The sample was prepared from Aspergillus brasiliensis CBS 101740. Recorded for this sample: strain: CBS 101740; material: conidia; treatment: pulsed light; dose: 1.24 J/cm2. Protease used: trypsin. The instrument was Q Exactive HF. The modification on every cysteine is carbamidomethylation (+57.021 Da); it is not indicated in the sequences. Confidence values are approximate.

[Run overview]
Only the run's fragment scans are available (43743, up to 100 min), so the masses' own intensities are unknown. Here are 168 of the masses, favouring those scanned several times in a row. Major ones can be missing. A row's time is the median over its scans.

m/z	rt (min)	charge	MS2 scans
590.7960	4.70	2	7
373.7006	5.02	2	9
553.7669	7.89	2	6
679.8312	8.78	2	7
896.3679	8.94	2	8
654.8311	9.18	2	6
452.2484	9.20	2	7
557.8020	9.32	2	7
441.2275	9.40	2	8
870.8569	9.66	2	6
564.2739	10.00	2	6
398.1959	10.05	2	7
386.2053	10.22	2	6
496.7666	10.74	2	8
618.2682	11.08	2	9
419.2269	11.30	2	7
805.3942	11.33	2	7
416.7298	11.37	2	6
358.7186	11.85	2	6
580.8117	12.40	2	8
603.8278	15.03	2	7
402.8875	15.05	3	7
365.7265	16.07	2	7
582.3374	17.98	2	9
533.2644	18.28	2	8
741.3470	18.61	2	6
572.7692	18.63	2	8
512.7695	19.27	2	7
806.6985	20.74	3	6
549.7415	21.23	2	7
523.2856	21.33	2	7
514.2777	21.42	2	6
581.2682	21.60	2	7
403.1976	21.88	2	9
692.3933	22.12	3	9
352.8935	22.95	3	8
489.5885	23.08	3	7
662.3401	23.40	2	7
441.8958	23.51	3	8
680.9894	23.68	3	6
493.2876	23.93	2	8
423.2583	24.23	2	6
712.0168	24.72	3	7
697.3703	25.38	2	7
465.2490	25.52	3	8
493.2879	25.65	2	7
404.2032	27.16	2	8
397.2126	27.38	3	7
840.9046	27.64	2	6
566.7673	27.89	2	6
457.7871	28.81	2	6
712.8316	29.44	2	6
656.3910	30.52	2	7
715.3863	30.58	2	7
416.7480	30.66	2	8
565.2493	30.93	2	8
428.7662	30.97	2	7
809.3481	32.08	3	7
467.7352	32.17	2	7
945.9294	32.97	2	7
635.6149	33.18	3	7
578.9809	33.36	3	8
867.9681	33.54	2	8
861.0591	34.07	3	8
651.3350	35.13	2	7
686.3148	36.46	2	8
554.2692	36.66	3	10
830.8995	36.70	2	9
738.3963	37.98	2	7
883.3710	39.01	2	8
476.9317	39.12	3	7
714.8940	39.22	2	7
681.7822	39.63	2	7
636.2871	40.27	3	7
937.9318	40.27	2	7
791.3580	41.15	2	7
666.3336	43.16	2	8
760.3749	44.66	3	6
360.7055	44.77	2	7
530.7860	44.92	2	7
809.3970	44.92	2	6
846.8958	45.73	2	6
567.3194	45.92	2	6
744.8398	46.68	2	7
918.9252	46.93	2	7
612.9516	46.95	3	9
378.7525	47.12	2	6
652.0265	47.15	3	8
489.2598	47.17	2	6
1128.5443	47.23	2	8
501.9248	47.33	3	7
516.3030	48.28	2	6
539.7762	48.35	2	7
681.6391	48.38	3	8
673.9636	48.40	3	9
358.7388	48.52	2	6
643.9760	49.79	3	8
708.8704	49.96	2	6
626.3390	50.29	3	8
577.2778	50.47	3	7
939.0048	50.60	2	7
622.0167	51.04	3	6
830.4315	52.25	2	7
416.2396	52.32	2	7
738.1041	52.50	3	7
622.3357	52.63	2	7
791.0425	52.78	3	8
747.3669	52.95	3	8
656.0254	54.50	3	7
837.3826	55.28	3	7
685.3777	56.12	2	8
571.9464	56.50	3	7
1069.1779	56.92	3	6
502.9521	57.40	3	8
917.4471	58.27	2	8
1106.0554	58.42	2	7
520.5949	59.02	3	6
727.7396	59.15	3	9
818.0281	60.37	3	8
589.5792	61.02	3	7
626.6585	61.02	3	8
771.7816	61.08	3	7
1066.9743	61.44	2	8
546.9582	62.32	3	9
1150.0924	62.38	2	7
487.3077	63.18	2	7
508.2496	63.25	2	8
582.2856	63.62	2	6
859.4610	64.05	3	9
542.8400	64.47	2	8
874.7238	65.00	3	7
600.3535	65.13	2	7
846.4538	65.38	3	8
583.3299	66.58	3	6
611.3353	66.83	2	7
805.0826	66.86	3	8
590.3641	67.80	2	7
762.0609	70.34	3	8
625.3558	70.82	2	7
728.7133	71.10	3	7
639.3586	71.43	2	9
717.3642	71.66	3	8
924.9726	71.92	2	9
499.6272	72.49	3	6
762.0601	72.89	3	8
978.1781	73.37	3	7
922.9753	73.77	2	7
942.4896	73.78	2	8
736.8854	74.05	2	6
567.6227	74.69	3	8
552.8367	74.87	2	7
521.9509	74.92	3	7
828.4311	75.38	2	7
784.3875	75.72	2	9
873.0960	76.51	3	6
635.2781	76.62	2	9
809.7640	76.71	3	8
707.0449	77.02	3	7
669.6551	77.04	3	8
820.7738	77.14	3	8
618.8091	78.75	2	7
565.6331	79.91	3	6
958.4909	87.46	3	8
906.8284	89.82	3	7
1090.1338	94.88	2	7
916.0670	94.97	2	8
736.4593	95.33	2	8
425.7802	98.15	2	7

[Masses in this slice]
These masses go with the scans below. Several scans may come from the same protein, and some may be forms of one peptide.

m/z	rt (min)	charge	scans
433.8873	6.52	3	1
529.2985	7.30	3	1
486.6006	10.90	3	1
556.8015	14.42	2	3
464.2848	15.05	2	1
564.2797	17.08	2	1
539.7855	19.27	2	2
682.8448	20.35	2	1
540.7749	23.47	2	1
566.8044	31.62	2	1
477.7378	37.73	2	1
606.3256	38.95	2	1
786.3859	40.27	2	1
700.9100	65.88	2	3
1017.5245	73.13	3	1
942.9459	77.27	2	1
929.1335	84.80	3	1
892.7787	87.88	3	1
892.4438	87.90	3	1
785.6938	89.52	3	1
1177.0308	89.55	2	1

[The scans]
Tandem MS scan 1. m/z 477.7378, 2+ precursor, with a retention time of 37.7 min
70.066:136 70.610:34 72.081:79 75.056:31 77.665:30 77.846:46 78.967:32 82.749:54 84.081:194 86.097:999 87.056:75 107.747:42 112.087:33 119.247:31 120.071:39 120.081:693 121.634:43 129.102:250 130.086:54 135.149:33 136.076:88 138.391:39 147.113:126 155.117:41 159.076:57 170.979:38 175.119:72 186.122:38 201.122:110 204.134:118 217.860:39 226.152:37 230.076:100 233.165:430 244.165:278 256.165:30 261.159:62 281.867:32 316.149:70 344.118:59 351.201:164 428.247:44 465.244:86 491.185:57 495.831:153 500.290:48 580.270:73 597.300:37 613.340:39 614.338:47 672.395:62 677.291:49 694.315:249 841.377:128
Annotated peaks: 147.113 -> y1 +K, 204.134 -> y2 +G, 351.201 -> y3 +F, 465.244 -> y4 +N, 580.270 -> y5 +D, 694.315 -> y6 +N, 841.377 -> y7 +F, 261.159 -> b2 +LF, 129.102 -> y1-H2O, 130.086 -> y1-NH3, 186.122 -> y2-H2O, 677.291 -> y6-NH3, 233.165 -> a2, 230.076 -> internal-ND, 344.118 -> internal-NDN, 491.185 -> internal-FNDN, 84.081 -> immonium K-NH3, 86.097 -> immonium L/I, 87.056 -> immonium N, 120.081 -> immonium F
Leading candidate: LFNDNFGK 99%

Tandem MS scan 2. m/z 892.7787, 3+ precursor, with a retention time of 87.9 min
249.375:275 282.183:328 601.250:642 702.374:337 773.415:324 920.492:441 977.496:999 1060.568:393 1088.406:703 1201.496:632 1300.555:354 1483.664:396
Annotated peaks: 702.374 -> y7, 773.415 -> y8 +A, 920.492 -> y9 +F, 977.496 -> y10 +G, 1088.406 -> b12, 1201.496 -> b13 +I, 1300.555 -> b14 +V, 1483.664 -> b16-NH3
Leading candidate: IGGDDESGDGANIVLSVVGFAADGQALK selected as M+1 90%

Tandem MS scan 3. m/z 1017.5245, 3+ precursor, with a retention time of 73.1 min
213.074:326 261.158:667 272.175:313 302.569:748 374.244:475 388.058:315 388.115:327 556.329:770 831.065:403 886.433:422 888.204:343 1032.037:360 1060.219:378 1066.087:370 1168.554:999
Annotated peaks: 272.175 -> y2 +PR, 556.329 -> y5 +GAR, 886.433 -> y16 2+, 1168.554 -> y21 2+, 261.158 -> b2 +IF, 374.244 -> b3 +L
Leading candidate: IFLLQVSDAYKPTSPFEDEVVDGARPR selected as M+1 55%

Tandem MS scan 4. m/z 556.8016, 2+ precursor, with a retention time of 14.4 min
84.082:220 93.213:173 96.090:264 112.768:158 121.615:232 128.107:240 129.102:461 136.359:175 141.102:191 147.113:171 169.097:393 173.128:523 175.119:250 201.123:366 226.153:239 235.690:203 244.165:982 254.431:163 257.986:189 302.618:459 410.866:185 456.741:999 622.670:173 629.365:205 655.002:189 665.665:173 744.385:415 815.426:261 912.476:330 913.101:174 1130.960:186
Annotated peaks: 147.113 -> y1 +K, 244.165 -> y2 +P, 629.365 -> y6, 744.385 -> y7 +D, 815.426 -> y8 +A, 912.476 -> y9 +P, 456.741 -> y9 2+, 201.123 -> b2 +VT, 129.102 -> y1-H2O, 226.153 -> y2-H2O, 173.128 -> a2, 141.102 -> internal-PA-CO, 169.097 -> internal-PA, 84.082 -> immonium K-NH3
Leading candidate: VTPADGQTVPK 99%

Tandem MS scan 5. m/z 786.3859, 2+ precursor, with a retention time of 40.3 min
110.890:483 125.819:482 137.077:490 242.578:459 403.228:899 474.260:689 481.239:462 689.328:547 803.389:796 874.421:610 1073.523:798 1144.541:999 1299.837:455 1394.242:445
Annotated peaks: 403.228 -> y4, 474.260 -> y5 +A, 803.389 -> y8 +AEE, 874.421 -> y9 +A, 1073.523 -> y11 +AQ, 1144.541 -> y12 +A, 481.239 -> b5-H2O
Leading candidate: EGLQAAQAAEEAAQGK 90%

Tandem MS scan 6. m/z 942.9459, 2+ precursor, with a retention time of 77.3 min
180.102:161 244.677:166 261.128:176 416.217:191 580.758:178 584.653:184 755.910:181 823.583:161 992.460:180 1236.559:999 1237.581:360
Annotated peaks: 992.460 -> y8, 1236.559 -> y10 +PF, 261.128 -> b2 +IM[+15.9949]
Leading candidate: IM[+15.9949]M[+15.9949]LQPFSNFEGWPR 55%

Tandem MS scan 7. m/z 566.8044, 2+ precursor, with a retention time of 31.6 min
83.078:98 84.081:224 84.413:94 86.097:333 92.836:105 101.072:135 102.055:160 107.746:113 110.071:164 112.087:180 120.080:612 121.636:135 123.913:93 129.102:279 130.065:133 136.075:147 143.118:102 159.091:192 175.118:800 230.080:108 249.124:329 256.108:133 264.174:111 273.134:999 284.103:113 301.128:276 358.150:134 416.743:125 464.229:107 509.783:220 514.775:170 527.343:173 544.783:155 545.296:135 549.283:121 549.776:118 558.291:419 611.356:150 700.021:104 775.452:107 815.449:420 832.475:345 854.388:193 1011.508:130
Annotated peaks: 175.118 -> y1 +R, 527.343 -> y4 +PVR, 264.174 -> y4 2+, 775.452 -> y6 +FT, 832.475 -> y7 +G, 416.743 -> y7 2+, 509.783 -> y8 2+ +W, 301.128 -> b2 +NW, 358.150 -> b3 +G, 611.356 -> y5-NH3, 815.449 -> y7-NH3, 284.103 -> b2-NH3, 273.134 -> a2, 558.291 -> p-NH3 2+, 249.124 -> internal-FT, 112.087 -> immonium R-NH3, 120.080 -> immonium F, 159.091 -> immonium W
Leading candidate: NWGFTPVRR 99%

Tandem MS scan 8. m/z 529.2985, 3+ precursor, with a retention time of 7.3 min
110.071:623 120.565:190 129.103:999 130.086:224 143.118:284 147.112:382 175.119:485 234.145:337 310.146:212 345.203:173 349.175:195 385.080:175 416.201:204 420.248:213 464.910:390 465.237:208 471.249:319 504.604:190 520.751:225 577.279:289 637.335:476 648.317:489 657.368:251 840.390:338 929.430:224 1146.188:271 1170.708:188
Annotated peaks: 147.112 -> y1 +K, 234.145 -> y2 +S, 349.175 -> y3 +D, 577.279 -> y5 +VE, 648.317 -> y6 +A, 129.103 -> b2 2+ +KK, 420.248 -> b7 2+, 130.086 -> y1-NH3
Leading candidate: KKKPEEVVAVEDSK 99%

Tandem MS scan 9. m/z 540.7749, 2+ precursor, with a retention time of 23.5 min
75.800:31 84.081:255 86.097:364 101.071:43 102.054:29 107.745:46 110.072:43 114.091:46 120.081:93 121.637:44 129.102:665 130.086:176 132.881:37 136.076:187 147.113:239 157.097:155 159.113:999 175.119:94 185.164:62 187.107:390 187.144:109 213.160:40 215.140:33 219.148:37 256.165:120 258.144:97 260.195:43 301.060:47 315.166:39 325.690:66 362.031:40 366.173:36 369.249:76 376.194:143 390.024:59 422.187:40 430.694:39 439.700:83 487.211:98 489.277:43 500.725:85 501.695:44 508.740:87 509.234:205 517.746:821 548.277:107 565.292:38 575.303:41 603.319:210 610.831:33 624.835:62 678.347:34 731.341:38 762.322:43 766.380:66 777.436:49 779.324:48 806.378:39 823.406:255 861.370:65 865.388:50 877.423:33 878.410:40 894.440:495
Annotated peaks: 175.119 -> y1 +R, 376.194 -> y3 +NS, 489.277 -> y4 +I, 603.319 -> y5 +N, 766.380 -> y6 +Y, 823.406 -> y7 +G, 894.440 -> y8 +A, 187.107 -> b2 +SV, 258.144 -> b3 +A, 315.166 -> b4 +G, 806.378 -> y7-NH3, 159.113 -> a2, 86.097 -> immonium L/I, 136.076 -> immonium Y
Leading candidate: SVAGYNINSR 99%

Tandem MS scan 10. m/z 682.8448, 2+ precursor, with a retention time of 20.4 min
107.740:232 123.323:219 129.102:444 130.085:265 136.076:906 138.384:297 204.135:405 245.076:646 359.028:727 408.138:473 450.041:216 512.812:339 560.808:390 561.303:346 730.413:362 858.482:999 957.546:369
Annotated peaks: 204.135 -> y2 +GK, 730.413 -> y6, 858.482 -> y7 +Q, 957.546 -> y8 +V, 560.808 -> y9 2+ +Y, 245.076 -> b2 +ED, 408.138 -> b3 +Y, 129.102 -> y1-H2O, 130.085 -> y1-NH3, 136.076 -> immonium Y
Leading candidate: EDYVQLRQEGK 99%

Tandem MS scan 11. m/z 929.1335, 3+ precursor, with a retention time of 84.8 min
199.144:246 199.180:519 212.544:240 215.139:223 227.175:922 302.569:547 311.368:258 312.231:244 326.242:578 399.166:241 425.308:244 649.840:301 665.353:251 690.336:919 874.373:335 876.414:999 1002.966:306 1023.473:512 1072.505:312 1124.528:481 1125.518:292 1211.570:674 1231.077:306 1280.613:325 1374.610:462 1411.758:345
Annotated peaks: 690.336 -> y6, 876.414 -> y7 +W, 1023.473 -> y8 +F, 1124.528 -> y9 +T, 1211.570 -> y10 +S, 1374.610 -> y11 +Y, 227.175 -> b2 +LL, 326.242 -> b3 +V, 425.308 -> b4 +V, 649.840 -> b12 2+, 1411.758 -> b13 +L, 199.180 -> a2, 199.144 -> internal-VV
Leading candidate: LLVVLEDGSEKDLYSTFWSDLEAR 90%

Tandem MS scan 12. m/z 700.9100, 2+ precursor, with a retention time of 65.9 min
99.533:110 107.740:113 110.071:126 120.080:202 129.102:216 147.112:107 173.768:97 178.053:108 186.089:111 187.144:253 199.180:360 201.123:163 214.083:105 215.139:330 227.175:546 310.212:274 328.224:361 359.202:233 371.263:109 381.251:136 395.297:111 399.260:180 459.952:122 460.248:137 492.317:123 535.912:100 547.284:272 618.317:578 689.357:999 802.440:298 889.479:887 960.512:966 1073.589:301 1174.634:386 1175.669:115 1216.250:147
Annotated peaks: 359.202 -> y3 +PSR, 460.248 -> y4 +T, 547.284 -> y5 +S, 618.317 -> y6 +A, 689.357 -> y7 +A, 802.440 -> y8 +L, 889.479 -> y9 +S, 960.512 -> y10 +A, 1073.589 -> y11 +L, 1174.634 -> y12 +T, 227.175 -> b2 +LL, 328.224 -> b3 +T, 310.212 -> b3-H2O, 199.180 -> a2, 187.144 -> internal-LT-CO, 201.123 -> internal-SL, 215.139 -> internal-LT, 399.260 -> internal-LTLA
Leading candidate: LLTLASLAASTPSR 99%

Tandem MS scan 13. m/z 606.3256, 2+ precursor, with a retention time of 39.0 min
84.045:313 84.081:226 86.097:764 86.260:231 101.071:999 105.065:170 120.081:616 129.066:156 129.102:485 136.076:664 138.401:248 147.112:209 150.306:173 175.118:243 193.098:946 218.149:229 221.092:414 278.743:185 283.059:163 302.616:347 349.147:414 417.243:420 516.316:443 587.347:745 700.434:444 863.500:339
Annotated peaks: 147.112 -> y1 +K, 218.149 -> y2 +A, 417.243 -> y4 +AQ, 516.316 -> y5 +V, 587.347 -> y6 +A, 700.434 -> y7 +L, 863.500 -> y8 +Y, 221.092 -> b2 +GY, 349.147 -> b3 +Q, 129.102 -> y1-H2O, 193.098 -> a2, 84.045 -> immonium Q-NH3, 84.081 -> immonium K-NH3, 86.097 -> immonium L/I, 101.071 -> immonium Q, 136.076 -> immonium Y
Leading candidate: GYQYLAVAQAK 99%

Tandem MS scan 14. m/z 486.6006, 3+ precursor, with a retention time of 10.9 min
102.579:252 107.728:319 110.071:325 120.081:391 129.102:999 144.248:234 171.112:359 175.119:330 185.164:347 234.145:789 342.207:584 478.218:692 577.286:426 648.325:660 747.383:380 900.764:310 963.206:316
Against scan 8, this peptide measures about 128.09 Da lighter. Recurring here: that scan's b2 2+, y2, y5 and y6.
Annotated peaks: 234.145 -> y2 +SK, 478.218 -> y4 +ED, 577.286 -> y5 +V, 648.325 -> y6 +A, 747.383 -> y7 +V, 129.102 -> b2 2+ +KK, 171.112 -> internal-VA
Leading candidate: KKPEEVVAVEDSK 99%

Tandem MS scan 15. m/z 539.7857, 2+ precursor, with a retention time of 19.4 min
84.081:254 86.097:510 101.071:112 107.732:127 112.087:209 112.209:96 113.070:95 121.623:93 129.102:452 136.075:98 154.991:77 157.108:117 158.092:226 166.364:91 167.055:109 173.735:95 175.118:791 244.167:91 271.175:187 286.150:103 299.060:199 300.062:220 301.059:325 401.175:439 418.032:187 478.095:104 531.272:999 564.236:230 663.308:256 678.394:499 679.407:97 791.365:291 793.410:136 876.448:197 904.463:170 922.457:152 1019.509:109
Annotated peaks: 175.118 -> y1 +R, 678.394 -> y5, 793.410 -> y6 +D, 922.457 -> y7 +E, 286.150 -> b2 +RE, 401.175 -> b3 +D, 564.236 -> b4 +Y, 663.308 -> b5 +V, 791.365 -> b6 +Q, 157.108 -> y1-H2O, 158.092 -> y1-NH3, 271.175 -> y2-NH3, 531.272 -> p-NH3 2+, 86.097 -> immonium L/I, 101.071 -> immonium Q, 112.087 -> immonium R-NH3, 136.075 -> immonium Y
Leading candidate: REDYVQLR 99%

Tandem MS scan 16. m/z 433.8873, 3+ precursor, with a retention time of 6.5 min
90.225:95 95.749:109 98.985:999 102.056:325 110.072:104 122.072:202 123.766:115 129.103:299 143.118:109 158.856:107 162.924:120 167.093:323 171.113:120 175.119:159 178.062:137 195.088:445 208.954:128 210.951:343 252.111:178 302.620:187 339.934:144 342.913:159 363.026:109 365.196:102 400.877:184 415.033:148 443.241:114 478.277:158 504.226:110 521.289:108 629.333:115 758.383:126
Annotated peaks: 175.119 -> y1 +R, 195.088 -> b2 +GH, 252.111 -> b3 +G, 365.196 -> b4 +L, 478.277 -> b5 +I, 758.383 -> y6-CH4SO, 167.093 -> a2, 102.056 -> immonium E, 110.072 -> immonium H
Leading candidate: GHGLIEENM[+15.9949]KR 99%

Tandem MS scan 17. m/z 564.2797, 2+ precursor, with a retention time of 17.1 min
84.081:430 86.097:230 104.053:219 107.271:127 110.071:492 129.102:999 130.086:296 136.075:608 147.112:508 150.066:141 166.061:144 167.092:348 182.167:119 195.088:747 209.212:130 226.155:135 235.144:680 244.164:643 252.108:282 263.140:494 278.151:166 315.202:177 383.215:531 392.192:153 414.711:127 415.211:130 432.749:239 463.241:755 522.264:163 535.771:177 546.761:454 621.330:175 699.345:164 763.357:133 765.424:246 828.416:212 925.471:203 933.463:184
Annotated peaks: 147.112 -> y1 +K, 278.151 -> y2 +M, 392.192 -> y3 +N, 763.357 -> y6 +IEE, 933.463 -> y8 +GL, 535.771 -> y9 2+ +H, 195.088 -> b2 +GH, 252.108 -> b3 +G, 129.102 -> y1-H2O, 130.086 -> y1-NH3, 167.092 -> a2, 84.081 -> immonium K-NH3, 86.097 -> immonium L/I, 104.053 -> immonium M, 110.071 -> immonium H
Leading candidate: GHGLIEENMK 99%

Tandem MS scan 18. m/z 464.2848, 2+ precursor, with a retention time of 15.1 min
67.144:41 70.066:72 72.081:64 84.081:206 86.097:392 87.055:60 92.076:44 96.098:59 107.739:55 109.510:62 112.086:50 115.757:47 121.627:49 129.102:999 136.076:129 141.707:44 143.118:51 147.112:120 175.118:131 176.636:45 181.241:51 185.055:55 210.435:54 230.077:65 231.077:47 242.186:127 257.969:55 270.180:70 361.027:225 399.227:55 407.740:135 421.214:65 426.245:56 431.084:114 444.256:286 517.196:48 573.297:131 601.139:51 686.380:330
Annotated peaks: 175.118 -> y1 +R, 444.256 -> y4 +PTA, 573.297 -> y5 +E, 686.380 -> y6 +L, 407.740 -> y7 2+ +K, 242.186 -> b2 +LK, 426.245 -> y4-H2O, 399.227 -> y7-NH3 2+, 70.066 -> immonium P, 84.081 -> immonium K-NH3, 86.097 -> immonium L/I, 112.086 -> immonium R-NH3
Leading candidate: LKLEPTAR 99%

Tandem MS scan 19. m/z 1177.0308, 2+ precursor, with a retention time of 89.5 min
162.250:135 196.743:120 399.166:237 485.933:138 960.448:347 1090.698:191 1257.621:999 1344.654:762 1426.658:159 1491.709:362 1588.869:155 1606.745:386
Annotated peaks: 960.448 -> y7, 1257.621 -> y10 +PTV, 1344.654 -> y11 +S, 1491.709 -> y12 +F, 1606.745 -> y13 +D, 399.166 -> internal-PWD
Leading candidate: SGFDGPWDFSPTVFTNEFFR 90%

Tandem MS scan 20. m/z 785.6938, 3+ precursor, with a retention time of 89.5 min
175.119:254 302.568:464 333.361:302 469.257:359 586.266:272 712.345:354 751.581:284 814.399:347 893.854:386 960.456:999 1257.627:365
Annotated peaks: 175.119 -> y1 +R, 469.257 -> y3 +FF, 712.345 -> y5 +NE, 960.456 -> y7 +FT, 1257.627 -> y10 +PTV
Leading candidate: SGFDGPWDFSPTVFTNEFFR selected as M+2 90%

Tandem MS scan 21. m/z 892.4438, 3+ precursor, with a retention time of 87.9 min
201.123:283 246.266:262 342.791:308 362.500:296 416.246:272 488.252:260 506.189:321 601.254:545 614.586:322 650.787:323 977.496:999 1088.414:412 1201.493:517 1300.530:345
Annotated peaks: 977.496 -> y10, 1088.414 -> b12, 1201.493 -> b13 +I
Leading candidate: IGGDDESGDGANIVLSVVGFAADGQALK 60%

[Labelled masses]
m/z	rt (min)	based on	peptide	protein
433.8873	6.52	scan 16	GHGLIEENM[+15.9949]KR	Uncharacterized protein (A0A1L9U6M8)
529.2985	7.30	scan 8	KKKPEEVVAVEDSK	HAD superfamily hydrolase (A0A1L9U8F8)
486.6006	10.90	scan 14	KKPEEVVAVEDSK	HAD superfamily hydrolase (A0A1L9U8F8)
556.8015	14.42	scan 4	VTPADGQTVPK	SnoaL-like domain-containing protein (A0A1L9U612)
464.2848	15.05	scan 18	LKLEPTAR	Dolichyl-diphosphooligosaccharide--protein glycosyltransferase subunit WBP1 (A0A1L9ULH1)
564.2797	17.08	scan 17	GHGLIEENMK	Uncharacterized protein (A0A1L9U6M8)
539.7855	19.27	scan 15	REDYVQLR	Uncharacterized protein (A0A1L9U6M8)
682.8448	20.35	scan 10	EDYVQLRQEGK	Uncharacterized protein (A0A1L9U6M8)
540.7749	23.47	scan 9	SVAGYNINSR	Uncharacterized protein (A0A1L9UGI8)
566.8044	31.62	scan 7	NWGFTPVRR	Uncharacterized protein (A0A1L9U6M8)
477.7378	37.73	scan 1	LFNDNFGK	Phosphoenolpyruvate carboxykinase (ATP) (A0A1L9V113)
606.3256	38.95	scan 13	GYQYLAVAQAK	SnoaL-like domain-containing protein (A0A1L9U612)
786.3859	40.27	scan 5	EGLQAAQAAEEAAQGK	Eukaryotic translation initiation factor 3 subunit M (A0A1L9U4R6)
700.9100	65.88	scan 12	LLTLASLAASTPSR	Eukaryotic translation initiation factor 3 subunit M (A0A1L9U4R6)
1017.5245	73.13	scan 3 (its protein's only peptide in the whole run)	IFLLQVSDAYKPTSPFEDEVVDGARPR selected as M+1 (uncertain)	Xylose isomerase-like TIM barrel domain-containing protein (A0A1L9V241), if the peptide is right (rests on one peptide)
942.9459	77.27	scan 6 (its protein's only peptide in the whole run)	IM[+15.9949]M[+15.9949]LQPFSNFEGWPR (uncertain)	Xylose isomerase-like TIM barrel domain-containing protein (A0A1L9V241), if the peptide is right (rests on one peptide)
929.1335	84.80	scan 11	LLVVLEDGSEKDLYSTFWSDLEAR	Dolichyl-diphosphooligosaccharide--protein glycosyltransferase subunit WBP1 (A0A1L9ULH1)
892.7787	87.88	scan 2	IGGDDESGDGANIVLSVVGFAADGQALK selected as M+1	Uncharacterized protein (A0A1L9UGI8)
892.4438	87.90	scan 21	IGGDDESGDGANIVLSVVGFAADGQALK (uncertain)	Uncharacterized protein (A0A1L9UGI8), if the peptide is right
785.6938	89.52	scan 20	SGFDGPWDFSPTVFTNEFFR selected as M+2	Peroxidase (A0A1L9UHG4)
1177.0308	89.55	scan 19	SGFDGPWDFSPTVFTNEFFR	Peroxidase (A0A1L9UHG4)

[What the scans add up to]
- Scans 2 and 9: 2 peptides of Uncharacterized protein (ASPBRDRAFT_197465, A0A1L9UGI8). These scans cover residues 57-66 and 74-101 of its 260 residues. Scan 21 may belong here too.
- Scans 4 and 13: 2 peptides of SnoaL-like domain-containing protein (ASPBRDRAFT_34423, A0A1L9U612). These scans cover residues 158-168 and 180-190 of its 237 residues.
- Scans 5 and 12: 2 peptides of Eukaryotic translation initiation factor 3 subunit M (ASPBRDRAFT_48622, A0A1L9U4R6). These scans cover residues 316-329 and 417-432 of its 472 residues.
- Scans 7, 10, 15, 16 and 17: 5 peptides of Uncharacterized protein (ASPBRDRAFT_186543, A0A1L9U6M8). These scans cover residues 170-189 and 202-212 of its 223 residues.
- Scans 8 and 14: 2 peptides of HAD superfamily hydrolase (ASPBRDRAFT_78135, A0A1L9U8F8). These scans cover residues 173-186 of its 244 residues.
- Scans 11 and 18: 2 peptides of Dolichyl-diphosphooligosaccharide--protein glycosyltransferase subunit WBP1 (ASPBRDRAFT_54336, A0A1L9ULH1). These scans cover residues 26-49 and 357-364 of its 458 residues.